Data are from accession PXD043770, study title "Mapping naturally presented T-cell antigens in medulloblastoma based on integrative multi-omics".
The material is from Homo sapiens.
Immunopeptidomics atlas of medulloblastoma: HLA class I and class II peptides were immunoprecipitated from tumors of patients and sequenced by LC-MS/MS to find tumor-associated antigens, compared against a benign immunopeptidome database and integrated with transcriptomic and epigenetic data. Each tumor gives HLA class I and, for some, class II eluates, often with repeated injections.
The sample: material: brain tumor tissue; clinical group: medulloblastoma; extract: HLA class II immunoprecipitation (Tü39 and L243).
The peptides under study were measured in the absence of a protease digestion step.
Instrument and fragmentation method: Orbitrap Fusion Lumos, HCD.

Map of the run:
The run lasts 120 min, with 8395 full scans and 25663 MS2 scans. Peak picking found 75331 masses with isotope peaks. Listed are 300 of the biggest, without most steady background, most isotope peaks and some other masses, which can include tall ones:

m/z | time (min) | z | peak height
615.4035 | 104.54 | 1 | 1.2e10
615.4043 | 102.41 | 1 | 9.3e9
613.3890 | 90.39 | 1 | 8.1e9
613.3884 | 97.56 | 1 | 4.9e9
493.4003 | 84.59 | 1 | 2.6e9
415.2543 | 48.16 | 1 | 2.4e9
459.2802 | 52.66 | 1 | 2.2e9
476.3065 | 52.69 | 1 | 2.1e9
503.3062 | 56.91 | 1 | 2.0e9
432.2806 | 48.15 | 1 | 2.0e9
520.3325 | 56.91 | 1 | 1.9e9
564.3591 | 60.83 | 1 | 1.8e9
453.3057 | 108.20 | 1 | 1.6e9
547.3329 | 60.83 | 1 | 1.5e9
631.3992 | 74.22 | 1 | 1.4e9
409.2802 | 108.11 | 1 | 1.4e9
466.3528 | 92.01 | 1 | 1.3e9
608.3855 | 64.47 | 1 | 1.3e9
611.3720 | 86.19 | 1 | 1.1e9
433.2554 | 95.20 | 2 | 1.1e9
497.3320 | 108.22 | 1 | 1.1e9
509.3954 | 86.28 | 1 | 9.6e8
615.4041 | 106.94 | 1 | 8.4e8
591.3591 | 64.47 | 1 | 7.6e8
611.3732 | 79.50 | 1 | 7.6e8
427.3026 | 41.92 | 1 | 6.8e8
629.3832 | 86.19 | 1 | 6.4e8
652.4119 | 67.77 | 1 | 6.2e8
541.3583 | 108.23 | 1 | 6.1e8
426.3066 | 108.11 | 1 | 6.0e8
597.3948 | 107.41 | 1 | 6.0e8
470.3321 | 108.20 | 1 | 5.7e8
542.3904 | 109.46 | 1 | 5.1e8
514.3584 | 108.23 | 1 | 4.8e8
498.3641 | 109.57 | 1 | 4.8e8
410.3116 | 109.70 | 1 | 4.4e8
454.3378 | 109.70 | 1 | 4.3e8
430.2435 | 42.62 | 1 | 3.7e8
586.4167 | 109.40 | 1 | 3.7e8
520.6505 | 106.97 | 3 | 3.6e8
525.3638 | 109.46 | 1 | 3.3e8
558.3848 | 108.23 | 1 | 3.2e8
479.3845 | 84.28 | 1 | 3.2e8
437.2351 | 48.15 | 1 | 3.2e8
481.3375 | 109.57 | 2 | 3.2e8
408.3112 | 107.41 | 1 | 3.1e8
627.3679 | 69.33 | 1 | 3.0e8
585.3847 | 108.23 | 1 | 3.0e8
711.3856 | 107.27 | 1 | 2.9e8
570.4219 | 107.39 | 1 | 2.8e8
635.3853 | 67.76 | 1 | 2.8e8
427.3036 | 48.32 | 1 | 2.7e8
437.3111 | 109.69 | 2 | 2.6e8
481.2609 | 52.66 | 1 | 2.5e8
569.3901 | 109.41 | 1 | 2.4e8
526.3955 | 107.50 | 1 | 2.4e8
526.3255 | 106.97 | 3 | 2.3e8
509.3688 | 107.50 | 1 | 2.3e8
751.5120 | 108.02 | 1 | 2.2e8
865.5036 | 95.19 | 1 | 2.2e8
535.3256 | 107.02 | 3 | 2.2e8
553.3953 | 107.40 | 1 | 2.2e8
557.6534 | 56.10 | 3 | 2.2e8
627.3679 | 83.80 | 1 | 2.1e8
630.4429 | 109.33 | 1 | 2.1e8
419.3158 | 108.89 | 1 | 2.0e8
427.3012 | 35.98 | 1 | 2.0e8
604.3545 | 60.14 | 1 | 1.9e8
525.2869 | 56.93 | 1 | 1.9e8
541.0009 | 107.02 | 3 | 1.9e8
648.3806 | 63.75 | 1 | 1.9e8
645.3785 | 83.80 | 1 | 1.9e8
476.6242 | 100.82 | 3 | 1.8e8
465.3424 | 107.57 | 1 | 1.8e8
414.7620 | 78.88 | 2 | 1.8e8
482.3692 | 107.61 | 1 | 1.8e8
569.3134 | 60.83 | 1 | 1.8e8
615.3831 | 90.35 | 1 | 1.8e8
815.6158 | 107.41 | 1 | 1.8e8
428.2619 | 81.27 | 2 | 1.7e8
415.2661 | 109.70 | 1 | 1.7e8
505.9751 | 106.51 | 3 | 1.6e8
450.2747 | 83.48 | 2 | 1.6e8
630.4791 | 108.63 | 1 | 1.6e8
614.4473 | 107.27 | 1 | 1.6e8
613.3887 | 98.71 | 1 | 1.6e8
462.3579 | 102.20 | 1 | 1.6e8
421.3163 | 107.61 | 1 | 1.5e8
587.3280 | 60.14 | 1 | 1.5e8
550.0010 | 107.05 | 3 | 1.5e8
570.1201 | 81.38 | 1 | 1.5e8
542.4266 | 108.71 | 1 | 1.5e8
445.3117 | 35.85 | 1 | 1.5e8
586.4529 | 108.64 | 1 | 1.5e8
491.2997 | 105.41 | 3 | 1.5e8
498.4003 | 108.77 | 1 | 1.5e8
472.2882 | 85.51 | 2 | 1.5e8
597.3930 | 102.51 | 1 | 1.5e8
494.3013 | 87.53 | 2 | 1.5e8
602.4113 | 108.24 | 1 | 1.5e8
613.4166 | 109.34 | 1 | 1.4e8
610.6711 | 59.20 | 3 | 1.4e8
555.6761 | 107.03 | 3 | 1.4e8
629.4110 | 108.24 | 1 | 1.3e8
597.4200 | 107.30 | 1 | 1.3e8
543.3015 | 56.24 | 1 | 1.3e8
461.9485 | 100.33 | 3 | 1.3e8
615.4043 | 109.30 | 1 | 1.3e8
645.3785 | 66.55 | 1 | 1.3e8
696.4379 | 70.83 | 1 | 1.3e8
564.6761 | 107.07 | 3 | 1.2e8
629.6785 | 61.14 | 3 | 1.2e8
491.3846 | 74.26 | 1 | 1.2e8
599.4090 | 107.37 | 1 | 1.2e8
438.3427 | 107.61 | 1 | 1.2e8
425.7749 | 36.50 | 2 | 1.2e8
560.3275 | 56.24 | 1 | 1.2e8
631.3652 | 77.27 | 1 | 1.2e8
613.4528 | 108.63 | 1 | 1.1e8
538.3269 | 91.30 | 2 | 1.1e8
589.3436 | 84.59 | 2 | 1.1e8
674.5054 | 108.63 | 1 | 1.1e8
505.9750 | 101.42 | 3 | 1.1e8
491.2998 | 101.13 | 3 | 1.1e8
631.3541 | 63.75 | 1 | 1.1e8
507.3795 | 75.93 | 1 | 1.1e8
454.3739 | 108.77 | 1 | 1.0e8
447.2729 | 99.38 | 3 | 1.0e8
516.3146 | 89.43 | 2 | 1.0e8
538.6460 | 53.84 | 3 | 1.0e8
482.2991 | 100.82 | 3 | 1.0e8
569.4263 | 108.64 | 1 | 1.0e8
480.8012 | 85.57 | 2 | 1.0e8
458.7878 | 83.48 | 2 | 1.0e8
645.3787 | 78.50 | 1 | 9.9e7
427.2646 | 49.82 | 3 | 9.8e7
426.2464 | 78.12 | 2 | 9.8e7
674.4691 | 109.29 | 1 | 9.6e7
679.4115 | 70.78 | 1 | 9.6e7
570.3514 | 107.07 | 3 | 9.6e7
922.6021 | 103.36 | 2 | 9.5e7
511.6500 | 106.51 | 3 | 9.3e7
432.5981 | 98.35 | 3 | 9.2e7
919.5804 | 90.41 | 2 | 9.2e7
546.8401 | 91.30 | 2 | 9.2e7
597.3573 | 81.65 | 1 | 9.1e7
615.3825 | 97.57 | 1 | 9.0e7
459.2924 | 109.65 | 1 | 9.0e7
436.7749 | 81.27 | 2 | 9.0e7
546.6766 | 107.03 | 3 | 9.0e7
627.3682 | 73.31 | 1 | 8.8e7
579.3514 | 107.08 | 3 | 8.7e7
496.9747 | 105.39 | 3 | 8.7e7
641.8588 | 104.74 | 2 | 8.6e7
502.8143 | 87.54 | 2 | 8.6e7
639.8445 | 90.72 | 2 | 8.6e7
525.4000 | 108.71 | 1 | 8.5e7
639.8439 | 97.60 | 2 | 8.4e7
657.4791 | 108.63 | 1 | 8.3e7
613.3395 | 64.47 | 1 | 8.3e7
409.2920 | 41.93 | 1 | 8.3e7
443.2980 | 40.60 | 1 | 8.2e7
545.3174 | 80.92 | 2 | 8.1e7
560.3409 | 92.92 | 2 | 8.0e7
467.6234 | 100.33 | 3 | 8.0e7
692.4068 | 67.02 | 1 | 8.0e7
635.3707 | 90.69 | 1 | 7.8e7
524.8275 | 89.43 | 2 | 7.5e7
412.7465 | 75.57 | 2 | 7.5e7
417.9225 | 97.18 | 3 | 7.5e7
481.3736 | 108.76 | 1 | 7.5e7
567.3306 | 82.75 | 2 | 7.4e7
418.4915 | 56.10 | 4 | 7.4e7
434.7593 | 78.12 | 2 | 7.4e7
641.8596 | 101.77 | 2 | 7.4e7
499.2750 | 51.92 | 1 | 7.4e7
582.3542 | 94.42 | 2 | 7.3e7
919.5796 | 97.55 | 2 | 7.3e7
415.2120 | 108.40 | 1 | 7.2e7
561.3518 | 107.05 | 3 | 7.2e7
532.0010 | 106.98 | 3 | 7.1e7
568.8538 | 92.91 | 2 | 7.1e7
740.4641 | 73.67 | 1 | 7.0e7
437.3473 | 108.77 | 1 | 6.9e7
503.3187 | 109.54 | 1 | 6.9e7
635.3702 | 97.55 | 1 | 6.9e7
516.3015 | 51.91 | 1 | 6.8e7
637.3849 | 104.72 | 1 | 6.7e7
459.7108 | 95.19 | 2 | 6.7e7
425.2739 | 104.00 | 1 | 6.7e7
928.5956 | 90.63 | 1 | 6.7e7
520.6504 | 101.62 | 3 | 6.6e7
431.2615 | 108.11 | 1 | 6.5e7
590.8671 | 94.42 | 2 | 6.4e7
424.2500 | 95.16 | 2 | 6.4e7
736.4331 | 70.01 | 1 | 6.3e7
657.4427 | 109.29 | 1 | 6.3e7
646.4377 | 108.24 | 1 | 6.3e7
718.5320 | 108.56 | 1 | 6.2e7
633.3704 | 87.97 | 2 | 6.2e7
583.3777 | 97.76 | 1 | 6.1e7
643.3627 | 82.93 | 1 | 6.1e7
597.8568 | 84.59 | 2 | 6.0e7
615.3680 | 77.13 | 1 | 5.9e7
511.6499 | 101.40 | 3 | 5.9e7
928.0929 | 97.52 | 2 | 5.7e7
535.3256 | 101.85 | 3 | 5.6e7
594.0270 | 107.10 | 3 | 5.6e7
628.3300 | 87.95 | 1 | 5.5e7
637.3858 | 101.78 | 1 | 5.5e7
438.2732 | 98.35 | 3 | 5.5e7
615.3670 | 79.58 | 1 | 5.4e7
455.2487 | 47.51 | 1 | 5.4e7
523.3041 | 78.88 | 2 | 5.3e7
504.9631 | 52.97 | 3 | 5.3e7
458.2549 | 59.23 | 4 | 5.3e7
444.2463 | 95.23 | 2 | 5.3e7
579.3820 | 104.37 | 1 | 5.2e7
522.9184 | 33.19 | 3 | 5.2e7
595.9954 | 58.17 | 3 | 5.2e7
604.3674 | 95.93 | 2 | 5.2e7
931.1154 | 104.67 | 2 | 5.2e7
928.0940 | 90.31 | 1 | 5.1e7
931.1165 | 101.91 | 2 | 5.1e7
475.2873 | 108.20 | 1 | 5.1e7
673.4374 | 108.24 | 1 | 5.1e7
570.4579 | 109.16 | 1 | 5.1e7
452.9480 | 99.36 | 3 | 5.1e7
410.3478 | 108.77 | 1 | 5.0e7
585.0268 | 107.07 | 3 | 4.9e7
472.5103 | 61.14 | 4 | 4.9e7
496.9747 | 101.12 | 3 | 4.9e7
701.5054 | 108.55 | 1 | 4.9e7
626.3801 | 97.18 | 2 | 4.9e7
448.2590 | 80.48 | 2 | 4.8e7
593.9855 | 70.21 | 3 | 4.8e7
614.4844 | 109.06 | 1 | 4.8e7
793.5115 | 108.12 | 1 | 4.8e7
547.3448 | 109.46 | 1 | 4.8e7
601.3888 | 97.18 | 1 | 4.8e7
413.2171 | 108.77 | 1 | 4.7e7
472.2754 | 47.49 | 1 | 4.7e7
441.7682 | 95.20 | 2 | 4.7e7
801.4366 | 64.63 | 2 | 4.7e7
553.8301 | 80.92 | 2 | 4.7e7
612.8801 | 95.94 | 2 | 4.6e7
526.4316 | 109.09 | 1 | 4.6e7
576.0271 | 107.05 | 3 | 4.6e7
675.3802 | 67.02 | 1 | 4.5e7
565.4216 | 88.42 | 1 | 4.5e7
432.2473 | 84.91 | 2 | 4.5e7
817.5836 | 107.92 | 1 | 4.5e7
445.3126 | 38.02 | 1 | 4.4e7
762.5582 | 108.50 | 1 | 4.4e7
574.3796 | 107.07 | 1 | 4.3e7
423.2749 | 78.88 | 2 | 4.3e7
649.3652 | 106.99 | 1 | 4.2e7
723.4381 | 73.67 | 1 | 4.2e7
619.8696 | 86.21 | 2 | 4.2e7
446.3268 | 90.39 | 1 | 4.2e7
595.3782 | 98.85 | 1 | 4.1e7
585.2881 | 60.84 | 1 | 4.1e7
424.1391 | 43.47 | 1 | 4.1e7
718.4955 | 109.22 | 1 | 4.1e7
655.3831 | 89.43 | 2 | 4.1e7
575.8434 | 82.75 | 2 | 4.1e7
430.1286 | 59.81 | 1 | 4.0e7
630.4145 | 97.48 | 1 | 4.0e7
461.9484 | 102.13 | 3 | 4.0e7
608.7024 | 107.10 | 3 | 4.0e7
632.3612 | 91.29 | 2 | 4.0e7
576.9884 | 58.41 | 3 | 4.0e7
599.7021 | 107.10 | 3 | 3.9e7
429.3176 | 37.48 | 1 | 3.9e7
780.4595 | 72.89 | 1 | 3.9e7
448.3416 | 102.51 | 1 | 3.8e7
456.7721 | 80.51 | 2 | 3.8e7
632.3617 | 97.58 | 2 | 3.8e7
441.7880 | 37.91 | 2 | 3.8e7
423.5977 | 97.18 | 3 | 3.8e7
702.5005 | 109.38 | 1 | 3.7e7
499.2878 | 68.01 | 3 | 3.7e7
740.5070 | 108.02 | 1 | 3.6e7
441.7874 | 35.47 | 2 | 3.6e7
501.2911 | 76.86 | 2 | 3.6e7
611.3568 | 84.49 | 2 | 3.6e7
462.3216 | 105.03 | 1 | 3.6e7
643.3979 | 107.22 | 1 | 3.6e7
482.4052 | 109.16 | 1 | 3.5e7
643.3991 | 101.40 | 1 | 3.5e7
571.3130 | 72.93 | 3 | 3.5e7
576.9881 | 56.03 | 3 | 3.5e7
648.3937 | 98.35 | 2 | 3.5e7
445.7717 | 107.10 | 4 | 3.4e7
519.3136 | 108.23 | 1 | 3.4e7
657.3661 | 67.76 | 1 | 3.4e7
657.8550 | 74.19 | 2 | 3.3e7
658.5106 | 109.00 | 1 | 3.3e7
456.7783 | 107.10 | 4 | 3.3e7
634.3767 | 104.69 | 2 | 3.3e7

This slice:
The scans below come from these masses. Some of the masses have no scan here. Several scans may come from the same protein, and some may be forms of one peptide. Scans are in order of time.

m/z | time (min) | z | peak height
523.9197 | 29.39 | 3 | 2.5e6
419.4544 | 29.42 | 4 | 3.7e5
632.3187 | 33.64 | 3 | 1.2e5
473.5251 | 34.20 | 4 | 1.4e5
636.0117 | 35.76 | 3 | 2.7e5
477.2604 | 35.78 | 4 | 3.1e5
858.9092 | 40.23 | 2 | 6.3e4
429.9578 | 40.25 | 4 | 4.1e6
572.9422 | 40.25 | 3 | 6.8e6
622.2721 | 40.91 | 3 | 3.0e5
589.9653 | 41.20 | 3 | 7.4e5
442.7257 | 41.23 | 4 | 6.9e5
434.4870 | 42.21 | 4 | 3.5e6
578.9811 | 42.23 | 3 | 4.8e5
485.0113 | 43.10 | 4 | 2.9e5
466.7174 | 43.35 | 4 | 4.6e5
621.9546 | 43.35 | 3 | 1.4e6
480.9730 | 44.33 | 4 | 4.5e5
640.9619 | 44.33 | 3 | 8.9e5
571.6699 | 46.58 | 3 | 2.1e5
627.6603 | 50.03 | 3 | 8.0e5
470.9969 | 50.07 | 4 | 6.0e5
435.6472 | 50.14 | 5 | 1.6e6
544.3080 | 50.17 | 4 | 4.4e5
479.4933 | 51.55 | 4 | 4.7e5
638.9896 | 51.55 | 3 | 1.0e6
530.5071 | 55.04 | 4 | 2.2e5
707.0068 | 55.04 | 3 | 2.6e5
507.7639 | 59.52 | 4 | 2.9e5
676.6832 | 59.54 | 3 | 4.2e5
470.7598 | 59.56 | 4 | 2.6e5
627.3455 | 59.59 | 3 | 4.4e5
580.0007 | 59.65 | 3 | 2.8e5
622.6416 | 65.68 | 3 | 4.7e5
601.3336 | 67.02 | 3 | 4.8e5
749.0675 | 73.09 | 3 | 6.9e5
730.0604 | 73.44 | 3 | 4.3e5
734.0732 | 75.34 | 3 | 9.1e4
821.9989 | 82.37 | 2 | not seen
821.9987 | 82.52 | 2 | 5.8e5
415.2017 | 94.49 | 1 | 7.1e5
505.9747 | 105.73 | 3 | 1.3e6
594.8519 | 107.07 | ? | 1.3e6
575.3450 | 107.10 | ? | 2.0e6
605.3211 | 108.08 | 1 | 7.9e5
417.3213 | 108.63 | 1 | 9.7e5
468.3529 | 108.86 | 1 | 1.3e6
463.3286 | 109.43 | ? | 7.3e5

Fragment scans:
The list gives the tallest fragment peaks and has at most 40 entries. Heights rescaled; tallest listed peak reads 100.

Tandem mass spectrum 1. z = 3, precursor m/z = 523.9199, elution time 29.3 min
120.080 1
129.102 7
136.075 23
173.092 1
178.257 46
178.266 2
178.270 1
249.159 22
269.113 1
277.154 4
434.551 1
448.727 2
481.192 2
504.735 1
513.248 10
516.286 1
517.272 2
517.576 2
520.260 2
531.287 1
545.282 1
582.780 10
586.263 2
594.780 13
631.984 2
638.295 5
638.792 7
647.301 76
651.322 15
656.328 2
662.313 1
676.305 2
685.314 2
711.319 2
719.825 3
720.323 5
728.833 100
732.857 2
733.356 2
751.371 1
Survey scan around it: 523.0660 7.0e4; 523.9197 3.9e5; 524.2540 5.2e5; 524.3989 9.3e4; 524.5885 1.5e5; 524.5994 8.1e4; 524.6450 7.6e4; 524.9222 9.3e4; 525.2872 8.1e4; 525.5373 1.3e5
Best hit: LYEYARRHPDYS
Estimated probability: 99%
Fragment matches: y2 269.113, y4 481.192, y9^2+ 582.780, y10^2+ 647.301, y11^2+ 728.833, b2 277.154, b8^2+ 545.282, b10^2+ 651.322, b11^2+ 732.857, y10-H2O^2+ 638.295, y10-NH3^2+ 638.792, y11-H2O^2+ 719.825, y11-NH3^2+ 720.323, a2 249.159, imm(Y) 136.075, b11^2+ isotope 733.356

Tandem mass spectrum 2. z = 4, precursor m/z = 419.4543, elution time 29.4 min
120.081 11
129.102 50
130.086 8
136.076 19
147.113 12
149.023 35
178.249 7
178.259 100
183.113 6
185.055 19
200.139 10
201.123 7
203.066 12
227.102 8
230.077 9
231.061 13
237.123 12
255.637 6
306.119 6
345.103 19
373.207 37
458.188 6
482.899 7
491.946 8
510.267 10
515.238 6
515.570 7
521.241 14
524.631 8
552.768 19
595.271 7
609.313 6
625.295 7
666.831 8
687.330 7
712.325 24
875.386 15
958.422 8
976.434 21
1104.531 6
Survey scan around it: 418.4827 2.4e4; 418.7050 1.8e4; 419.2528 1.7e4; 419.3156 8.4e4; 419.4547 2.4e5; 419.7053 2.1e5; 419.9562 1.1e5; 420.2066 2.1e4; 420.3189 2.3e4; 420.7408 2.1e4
Best hit: LDDNIKTYSDHPEK
Estimated probability: 99%
Fragment matches: y1 147.113, y3 373.207, y4 510.267, y4^2+ 255.637, y5 625.295, y6 712.325, y7 875.386, y8 976.434, y9 1104.531, y9^2+ 552.768, y10^2+ 609.313, y12^3+ 482.899, y13^3+ 521.241, b4 458.188, y1-H2O 129.102, y1-NH3 130.086, y8-H2O 958.422, a2 201.123, DDN internal 345.103, imm(Y) 136.076

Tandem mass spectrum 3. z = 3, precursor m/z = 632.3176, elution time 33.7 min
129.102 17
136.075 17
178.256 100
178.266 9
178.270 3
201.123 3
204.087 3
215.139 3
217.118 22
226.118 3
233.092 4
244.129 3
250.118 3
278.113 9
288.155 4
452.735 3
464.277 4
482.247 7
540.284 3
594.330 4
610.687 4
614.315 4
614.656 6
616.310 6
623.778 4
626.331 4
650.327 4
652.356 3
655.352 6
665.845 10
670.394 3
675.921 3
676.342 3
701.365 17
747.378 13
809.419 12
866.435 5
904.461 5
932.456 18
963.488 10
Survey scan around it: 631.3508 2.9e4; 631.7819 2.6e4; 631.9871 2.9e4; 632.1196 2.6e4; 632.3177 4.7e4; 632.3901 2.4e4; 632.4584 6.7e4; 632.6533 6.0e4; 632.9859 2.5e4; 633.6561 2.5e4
Best hit: YNPQSRSVPPSASHVAPT
Estimated probability: 90%
Fragment matches: y2 217.118, y3 288.155, y9 866.435, y10 963.488, y10^2+ 482.247, y16^2+ 809.419, b2 278.113, b8 932.456, a2 250.118, a8 904.461, PQSRSV internal 655.352, imm(Y) 136.075

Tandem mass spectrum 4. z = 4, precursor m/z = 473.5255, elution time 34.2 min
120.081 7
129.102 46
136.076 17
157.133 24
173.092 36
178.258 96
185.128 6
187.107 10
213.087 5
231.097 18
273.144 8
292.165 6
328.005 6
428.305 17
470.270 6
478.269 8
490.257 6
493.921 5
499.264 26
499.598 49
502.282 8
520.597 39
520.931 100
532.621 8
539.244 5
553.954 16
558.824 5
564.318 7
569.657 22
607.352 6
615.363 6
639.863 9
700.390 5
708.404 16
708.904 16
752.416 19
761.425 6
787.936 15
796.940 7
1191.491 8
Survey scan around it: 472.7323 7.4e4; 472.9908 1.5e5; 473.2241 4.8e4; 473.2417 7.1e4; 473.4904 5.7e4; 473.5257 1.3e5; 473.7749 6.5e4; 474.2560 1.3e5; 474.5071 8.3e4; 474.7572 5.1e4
Best hit: ALYKWLLKKEGKDKNG
Estimated probability: 90%
Fragment matches: y9^2+ 502.282, y10^2+ 558.824, y11^2+ 615.363, y12^2+ 708.404, y14^3+ 569.657, y15^3+ 607.352, b2 185.128, a2 157.133, imm(Y) 136.076, y12^2+ isotope 708.904

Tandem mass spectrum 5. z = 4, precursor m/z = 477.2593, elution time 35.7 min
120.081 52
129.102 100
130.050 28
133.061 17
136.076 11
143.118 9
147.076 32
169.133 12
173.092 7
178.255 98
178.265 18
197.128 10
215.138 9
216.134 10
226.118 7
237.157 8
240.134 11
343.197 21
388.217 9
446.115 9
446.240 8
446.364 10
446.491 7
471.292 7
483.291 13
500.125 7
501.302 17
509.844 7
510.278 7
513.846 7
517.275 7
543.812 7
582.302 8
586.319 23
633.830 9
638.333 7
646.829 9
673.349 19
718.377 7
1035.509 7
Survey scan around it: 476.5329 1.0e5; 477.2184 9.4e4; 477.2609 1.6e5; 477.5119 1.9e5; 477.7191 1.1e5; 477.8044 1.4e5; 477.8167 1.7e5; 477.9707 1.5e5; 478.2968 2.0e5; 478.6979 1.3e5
Best hit: ASKTLLEKSQFSDKPVQ
Estimated probability: 90%
Fragment matches: y1 147.076, y3 343.197, y4 471.292, y5 586.319, y6 673.349, y9 1035.509, y10^2+ 582.302, y11^2+ 646.829, b4 388.217, b5 501.302, b10^2+ 543.812, b13^2+ 718.377, y1-NH3 130.050, b5-H2O 483.291, imm(F) 120.081

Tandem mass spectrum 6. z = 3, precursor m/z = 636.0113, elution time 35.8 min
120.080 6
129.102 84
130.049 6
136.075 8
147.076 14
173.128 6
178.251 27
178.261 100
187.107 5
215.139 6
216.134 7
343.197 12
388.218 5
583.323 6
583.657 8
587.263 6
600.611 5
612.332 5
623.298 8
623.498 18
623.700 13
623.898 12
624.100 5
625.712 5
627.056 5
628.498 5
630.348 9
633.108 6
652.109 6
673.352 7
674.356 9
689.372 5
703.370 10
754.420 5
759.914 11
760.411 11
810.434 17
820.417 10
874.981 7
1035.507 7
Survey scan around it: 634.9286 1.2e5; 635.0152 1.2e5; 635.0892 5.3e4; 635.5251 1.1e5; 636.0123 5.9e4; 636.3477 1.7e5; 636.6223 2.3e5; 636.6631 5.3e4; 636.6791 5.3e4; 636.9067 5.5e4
The same neutral mass as scan 5, in a different charge state and at about the same time. The peaks in common include scan 5's b4, y1, y3, y6 and y9.
Best hit: ASKTLLEKSQFSDKPVQ
Estimated probability: 98%
Fragment matches: y1 147.076, y3 343.197, y6 673.352, y7 820.417, y9 1035.507, y12^2+ 703.370, y13^2+ 759.914, y14^2+ 810.434, y15^3+ 583.323, y16^3+ 612.332, b4 388.218, y1-NH3 130.049, imm(F) 120.080, y15^3+ isotope 583.657, y13^2+ isotope 760.411

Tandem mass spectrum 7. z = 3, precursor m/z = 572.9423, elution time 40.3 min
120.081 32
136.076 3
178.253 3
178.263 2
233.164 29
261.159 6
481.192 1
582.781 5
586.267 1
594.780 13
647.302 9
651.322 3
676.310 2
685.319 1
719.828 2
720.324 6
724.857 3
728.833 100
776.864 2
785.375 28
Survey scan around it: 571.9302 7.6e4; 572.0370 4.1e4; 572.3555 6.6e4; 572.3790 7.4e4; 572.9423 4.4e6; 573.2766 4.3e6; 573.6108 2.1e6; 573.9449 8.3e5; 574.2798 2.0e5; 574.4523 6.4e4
Against scan 1, the neutral mass is about 147.07 Da heavier. Shared peaks include that scan's y4, y9^2+, y10^2+ and y11^2+. Moved by the same mass, divided by the ion's charge: scan 1's b10^2+ to 724.857 (b11^2+ here).
Best hit: FLYEYARRHPDYS
Estimated probability: 99%
Fragment matches: y4 481.192, y9^2+ 582.781, y10^2+ 647.302, y11^2+ 728.833, y12^2+ 785.375, b2 261.159, b11^2+ 724.857, y11-H2O^2+ 719.828, y11-NH3^2+ 720.324, y12-NH3^2+ 776.864, a2 233.164, imm(F) 120.081, imm(Y) 136.076

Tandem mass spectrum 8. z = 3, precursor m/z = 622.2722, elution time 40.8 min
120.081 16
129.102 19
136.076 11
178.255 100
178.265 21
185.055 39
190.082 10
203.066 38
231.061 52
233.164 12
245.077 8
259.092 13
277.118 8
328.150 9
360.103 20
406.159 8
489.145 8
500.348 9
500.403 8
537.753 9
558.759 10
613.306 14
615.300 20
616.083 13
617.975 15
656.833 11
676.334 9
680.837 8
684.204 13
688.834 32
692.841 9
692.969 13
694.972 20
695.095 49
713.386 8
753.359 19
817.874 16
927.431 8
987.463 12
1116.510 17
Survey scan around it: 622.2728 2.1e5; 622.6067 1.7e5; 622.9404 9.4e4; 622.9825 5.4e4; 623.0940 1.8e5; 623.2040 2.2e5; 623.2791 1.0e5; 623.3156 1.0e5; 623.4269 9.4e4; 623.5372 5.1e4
Best hit: DDEEFIESNKM[Oxidation]HAING
Estimated probability: 90%
Fragment matches: y2 190.082, y9 987.463, y10 1116.510, y10^2+ 558.759, y11^2+ 615.300, y12^2+ 688.834, y13^2+ 753.359, y14^2+ 817.874, b2 231.061, b3 360.103, b4 489.145, y12-CH4SO^2+ 656.833, a2 203.066, EEF internal 406.159, imm(F) 120.081

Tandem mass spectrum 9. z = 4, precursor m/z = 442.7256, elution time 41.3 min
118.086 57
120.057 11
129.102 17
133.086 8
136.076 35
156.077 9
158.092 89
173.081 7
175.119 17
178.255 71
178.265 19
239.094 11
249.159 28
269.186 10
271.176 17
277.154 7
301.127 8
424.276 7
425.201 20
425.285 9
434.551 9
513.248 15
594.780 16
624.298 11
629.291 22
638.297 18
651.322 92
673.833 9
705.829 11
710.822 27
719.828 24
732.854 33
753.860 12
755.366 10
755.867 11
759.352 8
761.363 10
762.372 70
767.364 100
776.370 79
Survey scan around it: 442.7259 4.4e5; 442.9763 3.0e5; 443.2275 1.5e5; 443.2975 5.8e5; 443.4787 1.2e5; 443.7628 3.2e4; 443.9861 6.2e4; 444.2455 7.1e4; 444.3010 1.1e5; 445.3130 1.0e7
Against scan 1, this peptide measures about 198.14 Da heavier. The peaks in common include scan 1's b2, b10^2+ and b11^2+.
Best hit: LYEYARRHPDYSVV
Estimated probability: 90%
Fragment matches: y1 118.086, b2 277.154, b10^2+ 651.322, b10^3+ 434.551, b11^2+ 732.854, b12^2+ 776.370, b12-H2O^2+ 767.364, a2 249.159, imm(Y) 136.076

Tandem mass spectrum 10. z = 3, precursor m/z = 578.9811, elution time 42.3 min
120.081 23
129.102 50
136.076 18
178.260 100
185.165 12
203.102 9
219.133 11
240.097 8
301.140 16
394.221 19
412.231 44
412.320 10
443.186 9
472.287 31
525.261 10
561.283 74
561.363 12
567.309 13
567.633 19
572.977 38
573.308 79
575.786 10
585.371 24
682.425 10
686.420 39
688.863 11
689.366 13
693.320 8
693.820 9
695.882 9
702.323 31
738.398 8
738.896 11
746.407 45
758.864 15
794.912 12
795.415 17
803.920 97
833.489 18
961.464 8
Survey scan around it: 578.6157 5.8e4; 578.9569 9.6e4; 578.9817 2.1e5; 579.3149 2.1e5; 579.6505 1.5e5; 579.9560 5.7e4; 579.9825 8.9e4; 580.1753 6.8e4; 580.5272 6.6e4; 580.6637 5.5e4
Best hit: KDTYRHTFTLSLPR
Estimated probability: 99%
Fragment matches: y4 472.287, y5 585.371, y6 686.420, y7 833.489, y11^2+ 695.882, y12^2+ 746.407, y13^2+ 803.920, b8^2+ 525.261, b9^2+ 575.786, y13-H2O^2+ 794.912, precursor-H2O^3+ 572.977, precursor-NH3^3+ 573.308, imm(F) 120.081, imm(Y) 136.076, y13-H2O^2+ isotope 795.415

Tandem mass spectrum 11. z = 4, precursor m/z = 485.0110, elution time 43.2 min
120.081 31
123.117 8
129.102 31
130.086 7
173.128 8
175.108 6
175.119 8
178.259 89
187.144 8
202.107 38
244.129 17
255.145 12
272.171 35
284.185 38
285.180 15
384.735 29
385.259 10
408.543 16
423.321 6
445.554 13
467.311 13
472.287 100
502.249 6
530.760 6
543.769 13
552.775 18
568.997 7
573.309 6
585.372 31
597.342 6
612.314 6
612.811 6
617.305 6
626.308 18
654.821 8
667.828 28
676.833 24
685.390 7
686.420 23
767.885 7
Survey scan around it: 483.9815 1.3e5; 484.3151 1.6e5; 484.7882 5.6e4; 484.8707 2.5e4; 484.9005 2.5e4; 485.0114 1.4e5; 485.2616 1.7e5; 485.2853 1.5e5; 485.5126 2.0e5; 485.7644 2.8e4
Relative to scan 10, this peptide measures about 202.09 Da heavier. Recurring here: scan 10's y4, y5 and y6. Shifted by that mass, divided by the ion's charge: scan 10's b8^2+ to 626.308 (b10^2+ here), b9^2+ to 676.833 (b11^2+ here).
Best hit: TTKDTYRHTFTLSLPR
Estimated probability: 99%
Fragment matches: y1 175.119, y2 272.171, y3 385.259, y4 472.287, y5 585.372, y6 686.420, b8^2+ 502.249, b9^2+ 552.775, b10^2+ 626.308, b11^2+ 676.833, y2-NH3 255.145, y5-H2O^2+ 284.185, b9-H2O^2+ 543.769, b10-H2O^2+ 617.305, b11-H2O^2+ 667.828, b13-H2O^2+ 767.885, a2 175.108, KD internal 244.129, imm(F) 120.081

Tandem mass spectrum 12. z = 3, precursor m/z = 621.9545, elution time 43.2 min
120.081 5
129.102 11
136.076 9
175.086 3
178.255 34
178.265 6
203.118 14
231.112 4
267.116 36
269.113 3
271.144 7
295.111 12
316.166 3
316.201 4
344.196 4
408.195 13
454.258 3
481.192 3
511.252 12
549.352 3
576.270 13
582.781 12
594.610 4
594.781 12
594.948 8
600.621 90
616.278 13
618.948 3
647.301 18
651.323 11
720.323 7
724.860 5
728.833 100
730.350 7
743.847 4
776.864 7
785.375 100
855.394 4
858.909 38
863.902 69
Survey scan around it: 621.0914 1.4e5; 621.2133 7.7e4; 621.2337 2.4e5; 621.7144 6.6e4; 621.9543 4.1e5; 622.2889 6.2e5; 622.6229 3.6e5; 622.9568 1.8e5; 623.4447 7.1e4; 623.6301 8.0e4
Relative to scan 7, this peptide measures about 147.04 Da heavier. Recurring here: that scan's y4, y9^2+, y10^2+, y11^2+ and y12^2+. Moved by the same mass: that scan's b2 to 408.195 (b3 here).
Best hit: M[Oxidation]FLYEYARRHPDYS
Estimated probability: 99%
Fragment matches: y2 269.113, y4 481.192, y9^2+ 582.781, y10^2+ 647.301, y11^2+ 728.833, y12^2+ 785.375, y13^2+ 858.909, b2 295.111, b3 408.195, y11-NH3^2+ 720.323, y12-NH3^2+ 776.864, b2-CH4SO 231.112, b3-CH4SO 344.196, a2 267.116, precursor-CH4SO^3+ 600.621, precursor-NH3^3+ 616.278, imm(F) 120.081, imm(Y) 136.076

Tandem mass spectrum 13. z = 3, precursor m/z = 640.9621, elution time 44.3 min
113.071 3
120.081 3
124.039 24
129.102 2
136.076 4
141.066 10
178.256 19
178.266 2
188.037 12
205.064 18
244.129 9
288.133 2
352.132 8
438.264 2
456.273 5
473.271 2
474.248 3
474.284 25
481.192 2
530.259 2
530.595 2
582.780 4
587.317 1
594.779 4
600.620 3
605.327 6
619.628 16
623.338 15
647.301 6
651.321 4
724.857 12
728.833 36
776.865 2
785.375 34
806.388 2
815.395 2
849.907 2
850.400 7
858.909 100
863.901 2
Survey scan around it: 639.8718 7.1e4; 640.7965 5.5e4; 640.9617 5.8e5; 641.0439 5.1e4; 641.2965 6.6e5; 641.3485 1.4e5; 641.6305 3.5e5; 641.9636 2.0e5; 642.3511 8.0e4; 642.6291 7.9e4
Against scan 12, the neutral mass is about 57.02 Da heavier. Recurring here: that scan's y4, y9^2+, y10^2+, y11^2+, y12^2+ and y13^2+. Moved by the same mass: that scan's b2 to 352.132 (b3 here).
Best hit: GM[Oxidation]FLYEYARRHPDYS
Estimated probability: 90%
Fragment matches: y4 481.192, y9^2+ 582.780, y10^2+ 647.301, y11^2+ 728.833, y12^2+ 785.375, y13^2+ 858.909, b2 205.064, b3 352.132, y12-NH3^2+ 776.865, y13-H2O^2+ 849.907, y13-NH3^2+ 850.400, b2-CH4SO 141.066, b3-CH4SO 288.133, precursor-CH4SO^3+ 619.628, imm(F) 120.081, imm(Y) 136.076

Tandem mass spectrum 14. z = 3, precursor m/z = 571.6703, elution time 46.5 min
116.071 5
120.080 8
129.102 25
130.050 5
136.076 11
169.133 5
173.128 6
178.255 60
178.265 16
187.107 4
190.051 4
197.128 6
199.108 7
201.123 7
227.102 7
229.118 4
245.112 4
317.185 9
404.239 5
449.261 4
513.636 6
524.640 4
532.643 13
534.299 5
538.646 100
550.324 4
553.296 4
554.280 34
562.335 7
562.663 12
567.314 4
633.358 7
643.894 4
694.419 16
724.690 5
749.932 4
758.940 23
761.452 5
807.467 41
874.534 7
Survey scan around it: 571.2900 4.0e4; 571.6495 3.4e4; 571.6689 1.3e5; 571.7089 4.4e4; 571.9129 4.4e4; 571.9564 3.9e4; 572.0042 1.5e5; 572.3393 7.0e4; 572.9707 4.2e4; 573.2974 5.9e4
Best hit: VPETWIILKKKAETG
Estimated probability: 99%
Fragment matches: y6 633.358, y6^2+ 317.185, y7 761.452, y8 874.534, y11^2+ 643.894, y12^2+ 694.419, y13^2+ 758.940, y14^2+ 807.467, y14^3+ 538.646, b2 197.128, y13-H2O^2+ 749.932, a2 169.133

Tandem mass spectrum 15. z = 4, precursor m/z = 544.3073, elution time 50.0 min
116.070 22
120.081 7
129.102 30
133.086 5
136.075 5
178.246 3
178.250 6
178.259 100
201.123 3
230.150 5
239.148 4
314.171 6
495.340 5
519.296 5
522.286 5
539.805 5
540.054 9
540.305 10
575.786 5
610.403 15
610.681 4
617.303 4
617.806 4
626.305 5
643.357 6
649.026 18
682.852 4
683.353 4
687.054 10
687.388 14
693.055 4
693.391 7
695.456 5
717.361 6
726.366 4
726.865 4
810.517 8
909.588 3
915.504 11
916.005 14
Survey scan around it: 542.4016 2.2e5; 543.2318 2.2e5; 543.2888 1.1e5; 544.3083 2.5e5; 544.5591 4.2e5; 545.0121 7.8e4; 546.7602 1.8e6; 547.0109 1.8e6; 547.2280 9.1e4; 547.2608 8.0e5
Best hit: TKDTYRHTFTLSLPRLKP
Estimated probability: 90%
Fragment matches: y1 116.070, y5 610.403, y7 810.517, y15^3+ 610.681, y16^3+ 649.026, b2 230.150, b9^2+ 575.786, b10^2+ 626.305, b11^2+ 682.852, b12^2+ 726.366, b17^3+ 687.054, y4-H2O 495.340, b10-H2O^2+ 617.303, b12-H2O^2+ 717.361, precursor-H2O^4+ 539.805, precursor-NH3^4+ 540.054, imm(F) 120.081, imm(Y) 136.075, precursor-NH3^4+ isotope 540.305, b10-H2O^2+ isotope 617.806, b11^2+ isotope 683.353, b17^3+ isotope 687.388, b12^2+ isotope 726.865

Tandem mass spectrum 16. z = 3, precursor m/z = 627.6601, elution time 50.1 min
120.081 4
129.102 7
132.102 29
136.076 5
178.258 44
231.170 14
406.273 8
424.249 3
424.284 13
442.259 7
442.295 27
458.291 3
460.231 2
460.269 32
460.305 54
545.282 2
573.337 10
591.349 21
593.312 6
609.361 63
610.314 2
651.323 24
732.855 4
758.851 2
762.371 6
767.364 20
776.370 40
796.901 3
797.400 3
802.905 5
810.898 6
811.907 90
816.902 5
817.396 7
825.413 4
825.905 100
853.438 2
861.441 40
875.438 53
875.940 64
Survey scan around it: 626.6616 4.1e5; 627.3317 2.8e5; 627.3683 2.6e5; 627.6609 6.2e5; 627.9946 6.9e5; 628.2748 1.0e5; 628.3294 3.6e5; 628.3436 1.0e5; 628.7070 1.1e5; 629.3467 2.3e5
Compared with scan 9, this peptide measures about 113.09 Da heavier. The peaks in common include that scan's b10^2+, b11^2+ and b12^2+. Moved by the same mass: that scan's y1 to 231.170 (y2 here).
Best hit: LYEYARRHPDYSVVL
Estimated probability: 99%
Fragment matches: y1 132.102, y2 231.170, y13^2+ 802.905, b8^2+ 545.282, b10^2+ 651.323, b11^2+ 732.855, b12^2+ 776.370, b13^2+ 825.905, b14^2+ 875.438, b12-H2O^2+ 767.364, b13-H2O^2+ 816.902, b13-NH3^2+ 817.396, imm(Y) 136.076, b14^2+ isotope 875.940

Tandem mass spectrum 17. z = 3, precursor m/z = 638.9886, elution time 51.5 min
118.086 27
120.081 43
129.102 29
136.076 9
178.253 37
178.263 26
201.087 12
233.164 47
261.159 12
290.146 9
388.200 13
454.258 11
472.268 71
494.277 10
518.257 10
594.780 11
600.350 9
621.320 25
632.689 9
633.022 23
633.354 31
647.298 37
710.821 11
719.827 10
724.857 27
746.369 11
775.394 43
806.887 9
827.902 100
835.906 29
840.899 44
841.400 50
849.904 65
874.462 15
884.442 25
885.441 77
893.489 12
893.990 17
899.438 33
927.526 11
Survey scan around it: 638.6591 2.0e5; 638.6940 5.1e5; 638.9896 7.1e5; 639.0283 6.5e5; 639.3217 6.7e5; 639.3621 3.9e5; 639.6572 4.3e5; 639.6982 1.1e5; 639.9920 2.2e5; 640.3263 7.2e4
Compared with scan 9, this peptide measures about 147.07 Da heavier. Recurring here: scan 9's y1. Shifted by that mass, divided by the ion's charge: scan 9's b10^2+ to 724.857 (b11^2+ here), b12^2+ to 849.904 (b13^2+ here).
Best hit: FLYEYARRHPDYSVV
Estimated probability: 90%
Fragment matches: y1 118.086, y12^2+ 746.369, y13^2+ 827.902, y14^2+ 884.442, b2 261.159, b11^2+ 724.857, b13^2+ 849.904, b14^2+ 899.438, b13-H2O^2+ 840.899, a2 233.164, imm(F) 120.081, imm(Y) 136.076, b13-H2O^2+ isotope 841.400
Likely co-fragmented peptide: KGTQGKIVDLVKELDRD, 3+, precursor 638.69. Ions: y2 290.146, y4 518.257, b6 600.350, y5 647.298, y6 775.394, y7 874.462, b9 927.526

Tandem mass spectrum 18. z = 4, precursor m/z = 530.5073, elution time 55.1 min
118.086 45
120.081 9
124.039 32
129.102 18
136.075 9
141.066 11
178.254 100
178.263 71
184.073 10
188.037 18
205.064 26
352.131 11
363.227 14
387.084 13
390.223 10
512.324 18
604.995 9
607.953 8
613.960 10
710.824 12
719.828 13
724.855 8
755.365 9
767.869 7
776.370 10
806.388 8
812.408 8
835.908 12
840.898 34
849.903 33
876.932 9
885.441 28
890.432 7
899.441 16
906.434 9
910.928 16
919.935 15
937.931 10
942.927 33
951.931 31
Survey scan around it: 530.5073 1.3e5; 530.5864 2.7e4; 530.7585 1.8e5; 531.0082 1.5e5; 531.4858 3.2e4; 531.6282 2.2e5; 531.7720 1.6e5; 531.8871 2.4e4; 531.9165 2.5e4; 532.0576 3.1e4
Best hit: GM[Oxidation]FLYEYARRHPDYSVV
Estimated probability: 90%
Fragment matches: y1 118.086, b2 205.064, b3 352.131, b15^2+ 951.931, b2-CH4SO 141.066, b15-H2O^2+ 942.927, imm(F) 120.081, imm(Y) 136.075

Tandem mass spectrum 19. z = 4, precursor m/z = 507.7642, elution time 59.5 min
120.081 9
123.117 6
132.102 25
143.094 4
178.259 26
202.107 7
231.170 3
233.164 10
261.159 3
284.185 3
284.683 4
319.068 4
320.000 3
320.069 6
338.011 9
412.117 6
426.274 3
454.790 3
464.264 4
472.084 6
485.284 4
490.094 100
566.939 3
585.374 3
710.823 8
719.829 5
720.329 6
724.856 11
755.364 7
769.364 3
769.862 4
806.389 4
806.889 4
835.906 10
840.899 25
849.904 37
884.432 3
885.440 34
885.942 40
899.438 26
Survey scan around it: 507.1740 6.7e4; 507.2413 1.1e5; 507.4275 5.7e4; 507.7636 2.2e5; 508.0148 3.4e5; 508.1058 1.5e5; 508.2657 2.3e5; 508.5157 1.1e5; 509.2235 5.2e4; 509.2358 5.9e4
Compared with scan 17, this peptide measures about 113.08 Da heavier. Shared peaks include scan 17's b2, b11^2+, b13^2+ and b14^2+. Moved by the same mass: that scan's y1 to 231.170 (y2 here).
Best hit: FLYEYARRHPDYSVVL
Estimated probability: 90%
Fragment matches: y1 132.102, y2 231.170, b2 261.159, b11^2+ 724.856, b12^2+ 806.389, b13^2+ 849.904, b13^3+ 566.939, b14^2+ 899.438, b13-H2O^2+ 840.899, a2 233.164, imm(F) 120.081, b12^2+ isotope 806.889

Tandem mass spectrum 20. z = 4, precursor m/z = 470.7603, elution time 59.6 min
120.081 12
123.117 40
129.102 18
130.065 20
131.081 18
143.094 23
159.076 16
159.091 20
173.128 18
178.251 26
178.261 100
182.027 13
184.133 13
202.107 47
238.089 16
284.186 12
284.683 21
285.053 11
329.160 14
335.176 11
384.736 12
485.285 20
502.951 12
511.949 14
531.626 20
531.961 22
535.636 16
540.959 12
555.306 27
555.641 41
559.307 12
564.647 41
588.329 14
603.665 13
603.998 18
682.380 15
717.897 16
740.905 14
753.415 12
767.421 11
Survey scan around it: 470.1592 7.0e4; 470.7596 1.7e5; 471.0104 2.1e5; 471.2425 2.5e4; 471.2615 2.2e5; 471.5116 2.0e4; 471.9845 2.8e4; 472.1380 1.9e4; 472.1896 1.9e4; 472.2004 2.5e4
Best hit: ASLQKFGERAFKAWAVA
Estimated probability: 90%
Fragment matches: y13^2+ 740.905, y16^3+ 603.665, b2 159.076, b12^2+ 682.380, b13^2+ 717.897, b14^3+ 540.959, a2 131.081, AWA internal 329.160, imm(F) 120.081, imm(W) 159.091, y16^3+ isotope 603.998

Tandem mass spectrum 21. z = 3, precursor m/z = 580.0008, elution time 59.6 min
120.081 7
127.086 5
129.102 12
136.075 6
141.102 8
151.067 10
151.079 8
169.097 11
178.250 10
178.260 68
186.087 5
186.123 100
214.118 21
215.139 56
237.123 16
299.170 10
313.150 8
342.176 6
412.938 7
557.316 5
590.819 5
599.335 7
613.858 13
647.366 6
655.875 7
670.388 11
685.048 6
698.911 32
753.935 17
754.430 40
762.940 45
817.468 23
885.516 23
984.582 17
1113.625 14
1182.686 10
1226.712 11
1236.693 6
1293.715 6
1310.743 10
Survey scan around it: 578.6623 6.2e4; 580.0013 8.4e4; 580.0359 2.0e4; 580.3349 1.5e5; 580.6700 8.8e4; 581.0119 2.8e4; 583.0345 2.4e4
Best hit: NVQGILEVSKARDIPV
Estimated probability: 99%
Fragment matches: y2 215.139, y6 670.388, y8 885.516, y9 984.582, y10 1113.625, y10^2+ 557.316, y11 1226.712, y11^2+ 613.858, y13^2+ 698.911, y14^2+ 762.940, b2 214.118, b3 342.176, y14-H2O^2+ 753.935, y14-NH3^2+ 754.430, a2 186.123, QG internal 186.087, QGI internal 299.170

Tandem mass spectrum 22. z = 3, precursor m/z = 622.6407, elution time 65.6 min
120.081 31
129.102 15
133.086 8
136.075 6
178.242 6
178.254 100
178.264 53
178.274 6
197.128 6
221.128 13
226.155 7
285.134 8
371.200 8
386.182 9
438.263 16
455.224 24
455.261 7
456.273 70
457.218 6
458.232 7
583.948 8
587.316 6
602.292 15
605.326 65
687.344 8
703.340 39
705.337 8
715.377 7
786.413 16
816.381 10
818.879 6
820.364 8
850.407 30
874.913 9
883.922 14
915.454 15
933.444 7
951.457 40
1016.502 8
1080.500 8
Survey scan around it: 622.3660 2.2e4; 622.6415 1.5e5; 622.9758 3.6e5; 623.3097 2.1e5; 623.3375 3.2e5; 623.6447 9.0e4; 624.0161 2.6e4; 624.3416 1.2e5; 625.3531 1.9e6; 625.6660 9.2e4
Best hit: VPKEFNAETFTFHADI
Estimated probability: 99%
Fragment matches: y4 455.224, y5 602.292, y6 703.340, y7 850.407, y8 951.457, y9 1080.500, y15^2+ 883.922, b2 197.128, b6 715.377, b7 786.413, b8 915.454, b8^2+ 458.232, b9 1016.502, y8-H2O 933.444, y15-H2O^2+ 874.913, TFH internal 386.182, TFHA internal 457.218, PKEFNA internal 687.344, imm(F) 120.081

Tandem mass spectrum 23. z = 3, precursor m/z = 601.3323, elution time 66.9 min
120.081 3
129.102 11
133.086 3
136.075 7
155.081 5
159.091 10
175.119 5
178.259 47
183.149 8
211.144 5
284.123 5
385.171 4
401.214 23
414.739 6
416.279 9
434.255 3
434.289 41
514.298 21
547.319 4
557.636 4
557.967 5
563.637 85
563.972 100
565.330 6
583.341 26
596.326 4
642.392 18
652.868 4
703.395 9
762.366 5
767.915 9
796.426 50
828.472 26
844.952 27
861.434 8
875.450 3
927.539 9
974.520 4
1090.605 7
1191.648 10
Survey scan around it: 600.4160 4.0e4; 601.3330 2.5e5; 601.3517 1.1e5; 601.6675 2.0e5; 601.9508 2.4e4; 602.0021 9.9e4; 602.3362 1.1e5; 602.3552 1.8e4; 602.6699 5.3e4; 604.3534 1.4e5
Best hit: LPGETLTYVWKIPER
Estimated probability: 99%
Fragment matches: y1 175.119, y3 401.214, y4 514.298, y5 642.392, y6 828.472, y6^2+ 414.739, y7 927.539, y8 1090.605, y9 1191.648, y9^2+ 596.326, y10^2+ 652.868, y11^2+ 703.395, y12^2+ 767.915, y13^2+ 796.426, y14^2+ 844.952, y14^3+ 563.637, b2 211.144, b8 875.450, b9 974.520, a2 183.149, PG internal 155.081, PGE internal 284.123, PGET internal 385.171, imm(Y) 136.075, imm(W) 159.091, y14^3+ isotope 563.972

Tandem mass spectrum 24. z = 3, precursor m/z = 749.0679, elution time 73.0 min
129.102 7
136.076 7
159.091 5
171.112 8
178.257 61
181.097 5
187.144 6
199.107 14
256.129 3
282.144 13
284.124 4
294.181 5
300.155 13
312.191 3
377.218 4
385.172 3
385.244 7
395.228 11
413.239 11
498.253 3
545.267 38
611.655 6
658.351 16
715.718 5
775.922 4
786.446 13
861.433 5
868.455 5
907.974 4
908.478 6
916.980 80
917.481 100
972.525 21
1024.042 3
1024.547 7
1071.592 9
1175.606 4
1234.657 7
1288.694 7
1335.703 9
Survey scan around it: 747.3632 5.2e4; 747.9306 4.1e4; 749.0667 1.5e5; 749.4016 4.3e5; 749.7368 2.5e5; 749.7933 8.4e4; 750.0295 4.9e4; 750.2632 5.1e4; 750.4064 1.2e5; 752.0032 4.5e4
Best hit: TPTLPGETLTYVWKIPERSG
Estimated probability: 99%
Fragment matches: y5 545.267, y6 658.351, y7 786.446, y8 972.525, y9 1071.592, y10 1234.657, y11 1335.703, y15^2+ 868.455, y16^2+ 916.980, y18^2+ 1024.042, b2 199.107, b3 300.155, b4 413.239, y16-H2O^2+ 907.974, b2-H2O 181.097, b3-H2O 282.144, b4-H2O 395.228, a2 171.112, a4 385.244, PGE internal 284.124, PTL-H2O internal 294.181, PTL internal 312.191, PGET internal 385.172, PGETL internal 498.253, imm(Y) 136.076, imm(W) 159.091, y16-H2O^2+ isotope 908.478, y16^2+ isotope 917.481, y18^2+ isotope 1024.547

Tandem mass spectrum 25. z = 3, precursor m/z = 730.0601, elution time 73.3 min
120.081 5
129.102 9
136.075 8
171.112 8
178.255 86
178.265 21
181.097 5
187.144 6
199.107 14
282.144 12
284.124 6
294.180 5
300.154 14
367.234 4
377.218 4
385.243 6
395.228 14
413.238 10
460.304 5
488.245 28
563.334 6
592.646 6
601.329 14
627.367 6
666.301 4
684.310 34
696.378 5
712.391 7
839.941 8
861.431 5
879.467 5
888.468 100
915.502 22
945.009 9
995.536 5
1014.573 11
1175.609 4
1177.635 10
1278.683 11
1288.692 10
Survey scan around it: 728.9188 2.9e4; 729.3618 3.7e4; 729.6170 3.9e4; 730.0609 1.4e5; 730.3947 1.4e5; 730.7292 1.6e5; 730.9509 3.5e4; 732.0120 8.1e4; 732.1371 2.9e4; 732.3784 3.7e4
Relative to scan 24, this peptide measures about 57.02 Da lighter. Shared peaks include that scan's b2, b3 and b4. Moved by the same mass: that scan's y5 to 488.245 (y4 here), y6 to 601.329 (y5 here), y8 to 915.502 (y7 here), y9 to 1014.573 (y8 here), y10 to 1177.635 (y9 here).
Best hit: TPTLPGETLTYVWKIPERS
Estimated probability: 99%
Fragment matches: y4 488.245, y5 601.329, y7 915.502, y8 1014.573, y9 1177.635, y10 1278.683, y14^2+ 839.941, y15^2+ 888.468, y16^2+ 945.009, y17^2+ 995.536, y18^3+ 696.378, b2 199.107, b3 300.154, b4 413.238, y6-NH3 712.391, y15-H2O^2+ 879.467, b2-H2O 181.097, b3-H2O 282.144, b4-H2O 395.228, a2 171.112, a4 385.243, PGE internal 284.124, imm(Y) 136.075

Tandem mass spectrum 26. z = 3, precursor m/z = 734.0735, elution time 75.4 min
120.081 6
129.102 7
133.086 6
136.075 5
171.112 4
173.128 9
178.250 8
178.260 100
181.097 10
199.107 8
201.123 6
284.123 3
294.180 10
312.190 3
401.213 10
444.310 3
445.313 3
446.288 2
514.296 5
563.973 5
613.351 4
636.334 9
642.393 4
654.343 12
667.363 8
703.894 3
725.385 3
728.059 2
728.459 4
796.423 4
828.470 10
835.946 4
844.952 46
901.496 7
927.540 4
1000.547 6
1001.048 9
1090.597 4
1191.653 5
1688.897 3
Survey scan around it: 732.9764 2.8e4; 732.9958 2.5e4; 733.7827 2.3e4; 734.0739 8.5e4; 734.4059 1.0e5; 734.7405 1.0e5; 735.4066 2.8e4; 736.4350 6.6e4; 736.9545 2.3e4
Against scan 23, this peptide measures about 398.22 Da heavier. Recurring here: scan 23's y4, y5, y6, y7, y8, y9, y13^2+ and y14^2+.
Best hit: VTPTLPGETLTYVWKIPER
Estimated probability: 99%
Fragment matches: y3 401.213, y4 514.296, y5 642.393, y6 828.470, y7 927.540, y8 1090.597, y9 1191.653, y13^2+ 796.423, y14 1688.897, y14^2+ 844.952, y15^2+ 901.496, y17^2+ 1000.547, y17^3+ 667.363, b2 201.123, y14-H2O^2+ 835.946, a2 173.128, precursor-H2O^3+ 728.059, PGE internal 284.123, PTL-H2O internal 294.180, PTL internal 312.190, imm(Y) 136.075, y17^2+ isotope 1001.048

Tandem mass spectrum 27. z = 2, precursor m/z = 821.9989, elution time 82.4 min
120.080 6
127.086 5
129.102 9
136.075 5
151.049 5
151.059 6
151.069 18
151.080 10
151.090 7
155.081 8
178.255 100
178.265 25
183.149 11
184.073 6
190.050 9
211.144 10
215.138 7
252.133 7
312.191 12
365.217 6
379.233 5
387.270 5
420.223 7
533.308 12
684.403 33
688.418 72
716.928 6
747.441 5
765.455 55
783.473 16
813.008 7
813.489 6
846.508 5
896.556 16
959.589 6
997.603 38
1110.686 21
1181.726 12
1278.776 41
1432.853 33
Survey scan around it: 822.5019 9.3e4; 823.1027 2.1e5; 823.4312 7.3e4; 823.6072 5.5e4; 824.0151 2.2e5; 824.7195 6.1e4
Best hit: IPGPPALTLVPAELVR
Estimated probability: 99%
Fragment matches: y3 387.270, y6 684.403, y7 783.473, y8 896.556, y9 997.603, y10 1110.686, y11 1181.726, y12 1278.776, y13^2+ 688.418, y14 1432.853, y14^2+ 716.928, y15^2+ 765.455, b2 211.144, b4 365.217, b6 533.308, b8 747.441, b10 959.589, a2 183.149, precursor-NH3^2+ 813.489, PG-CO internal 127.086, PG internal 155.081, LT internal 215.138, PGP internal 252.133, PPAL internal 379.233, PGPPA internal 420.223

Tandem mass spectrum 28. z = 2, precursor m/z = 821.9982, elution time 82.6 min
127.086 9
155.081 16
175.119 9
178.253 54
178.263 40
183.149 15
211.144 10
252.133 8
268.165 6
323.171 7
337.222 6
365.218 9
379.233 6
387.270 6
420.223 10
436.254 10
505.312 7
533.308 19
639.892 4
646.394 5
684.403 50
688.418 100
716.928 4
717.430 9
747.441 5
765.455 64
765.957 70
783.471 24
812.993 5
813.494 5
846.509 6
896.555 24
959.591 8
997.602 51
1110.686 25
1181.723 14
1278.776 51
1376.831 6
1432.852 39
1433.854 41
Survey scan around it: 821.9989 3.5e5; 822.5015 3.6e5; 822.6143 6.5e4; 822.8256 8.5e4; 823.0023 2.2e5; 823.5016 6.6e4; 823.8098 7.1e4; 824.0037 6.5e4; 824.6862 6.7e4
Same precursor as scan 27 and at about the same time. Recurring here: scan 27's y9, y10, y11, y12, y13^2+, y14, y14^2+ and y15^2+.
Best hit: IPGPPALTLVPAELVR
Estimated probability: 99%
Fragment matches: y1 175.119, y3 387.270, y6 684.403, y7 783.471, y8 896.555, y9 997.602, y10 1110.686, y11 1181.723, y12 1278.776, y12^2+ 639.892, y13^2+ 688.418, y14 1432.852, y14^2+ 716.928, y15^2+ 765.455, b2 211.144, b3 268.165, b4 365.218, b6 533.308, b7 646.394, b8 747.441, b10 959.591, a2 183.149, a4 337.222, a6 505.312, precursor-H2O^2+ 812.993, PG-CO internal 127.086, PG internal 155.081, PGP internal 252.133, GPPA internal 323.171, PPAL internal 379.233, PGPPA internal 420.223, y15^2+ isotope 765.957, precursor-H2O^2+ isotope 813.494, y14 isotope 1433.854

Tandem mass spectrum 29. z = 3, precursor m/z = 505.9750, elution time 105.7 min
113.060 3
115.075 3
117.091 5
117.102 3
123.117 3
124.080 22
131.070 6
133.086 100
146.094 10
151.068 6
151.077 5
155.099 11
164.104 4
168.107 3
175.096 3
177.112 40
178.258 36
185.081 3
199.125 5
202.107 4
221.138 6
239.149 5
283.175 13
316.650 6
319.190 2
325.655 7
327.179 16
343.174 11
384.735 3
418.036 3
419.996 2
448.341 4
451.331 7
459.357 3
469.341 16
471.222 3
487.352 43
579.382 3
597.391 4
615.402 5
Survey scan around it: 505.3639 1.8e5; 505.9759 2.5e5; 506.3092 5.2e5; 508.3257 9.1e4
Best hit: no peptide assigned

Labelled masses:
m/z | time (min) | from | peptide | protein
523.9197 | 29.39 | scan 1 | LYEYARRHPDYS | ALB
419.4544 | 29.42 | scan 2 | LDDNIKTYSDHPEK | CP
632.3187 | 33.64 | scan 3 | YNPQSRSVPPSASHVAPT | CP
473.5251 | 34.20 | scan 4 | ALYKWLLKKEGKDKNG | NCOA4
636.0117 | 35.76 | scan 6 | ASKTLLEKSQFSDKPVQ | CHID1
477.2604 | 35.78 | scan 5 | ASKTLLEKSQFSDKPVQ | CHID1
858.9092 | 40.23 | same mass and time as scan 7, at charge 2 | FLYEYARRHPDYS | ALB
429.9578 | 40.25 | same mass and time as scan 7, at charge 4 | FLYEYARRHPDYS | ALB
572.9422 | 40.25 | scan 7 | FLYEYARRHPDYS | ALB
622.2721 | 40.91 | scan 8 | DDEEFIESNKM[Oxidation]HAING | CP
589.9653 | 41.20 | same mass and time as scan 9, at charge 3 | LYEYARRHPDYSVV | ALB
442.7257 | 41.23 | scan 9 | LYEYARRHPDYSVV | ALB
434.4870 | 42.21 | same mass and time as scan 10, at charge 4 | KDTYRHTFTLSLPR | CSF1R
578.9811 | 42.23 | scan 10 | KDTYRHTFTLSLPR | CSF1R
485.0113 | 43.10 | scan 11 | TTKDTYRHTFTLSLPR | CSF1R
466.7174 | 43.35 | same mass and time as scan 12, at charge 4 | M[Oxidation]FLYEYARRHPDYS | ALB
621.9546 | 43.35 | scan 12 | M[Oxidation]FLYEYARRHPDYS | ALB
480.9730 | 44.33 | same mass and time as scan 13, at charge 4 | GM[Oxidation]FLYEYARRHPDYS | ALB
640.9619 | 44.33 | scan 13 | GM[Oxidation]FLYEYARRHPDYS | ALB
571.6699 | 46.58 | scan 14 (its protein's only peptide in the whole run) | VPETWIILKKKAETG | VCAM1 (rests on one peptide)
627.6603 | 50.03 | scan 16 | LYEYARRHPDYSVVL | ALB
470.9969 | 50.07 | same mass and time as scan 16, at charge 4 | LYEYARRHPDYSVVL | ALB
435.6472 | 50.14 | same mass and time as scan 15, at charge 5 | TKDTYRHTFTLSLPRLKP | CSF1R
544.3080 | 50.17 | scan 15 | TKDTYRHTFTLSLPRLKP | CSF1R
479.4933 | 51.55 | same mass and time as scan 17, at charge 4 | FLYEYARRHPDYSVV | ALB
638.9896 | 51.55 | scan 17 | FLYEYARRHPDYSVV | ALB
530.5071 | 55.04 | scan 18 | GM[Oxidation]FLYEYARRHPDYSVV | ALB
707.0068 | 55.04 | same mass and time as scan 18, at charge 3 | GM[Oxidation]FLYEYARRHPDYSVV | ALB
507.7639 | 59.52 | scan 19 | FLYEYARRHPDYSVVL | ALB
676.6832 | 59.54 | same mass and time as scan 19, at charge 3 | FLYEYARRHPDYSVVL | ALB
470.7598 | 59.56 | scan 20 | ASLQKFGERAFKAWAVA | ALB
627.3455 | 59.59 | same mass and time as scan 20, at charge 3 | ASLQKFGERAFKAWAVA | ALB
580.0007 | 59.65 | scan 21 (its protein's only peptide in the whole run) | NVQGILEVSKARDIPV | NAXD (rests on one peptide)
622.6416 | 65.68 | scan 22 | VPKEFNAETFTFHADI | ALB
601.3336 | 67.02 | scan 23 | LPGETLTYVWKIPER | CP
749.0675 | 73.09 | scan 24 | TPTLPGETLTYVWKIPERSG | CP
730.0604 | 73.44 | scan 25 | TPTLPGETLTYVWKIPERS | CP
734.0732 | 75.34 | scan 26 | VTPTLPGETLTYVWKIPER | CP
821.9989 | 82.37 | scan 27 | IPGPPALTLVPAELVR | CSF1R
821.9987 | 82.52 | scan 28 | IPGPPALTLVPAELVR | CSF1R
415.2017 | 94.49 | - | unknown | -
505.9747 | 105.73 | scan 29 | unknown | -
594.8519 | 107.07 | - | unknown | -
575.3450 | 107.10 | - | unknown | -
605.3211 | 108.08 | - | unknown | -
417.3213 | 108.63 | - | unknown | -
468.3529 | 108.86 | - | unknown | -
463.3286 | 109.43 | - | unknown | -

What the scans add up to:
- Scans 1, 7, 9, 12, 13, 16, 17, 18, 19, 20 and 22: 11 peptides of Albumin (ALB, P02768). These scans cover residues 225-241, 352-369 and 522-537 of its 609 residues.
- Scans 2, 3, 8, 23, 24, 25 and 26: 7 peptides of Ceruloplasmin (CP, P00450). These scans cover residues 495-512, 846-866, 931-944 and 948-963 of its 1065 residues.
- Scans 10, 11, 15, 27 and 28: 4 peptides of Macrophage colony-stimulating factor 1 receptor (CSF1R, P07333). These scans cover residues 199-214 and 355-373 of its 972 residues.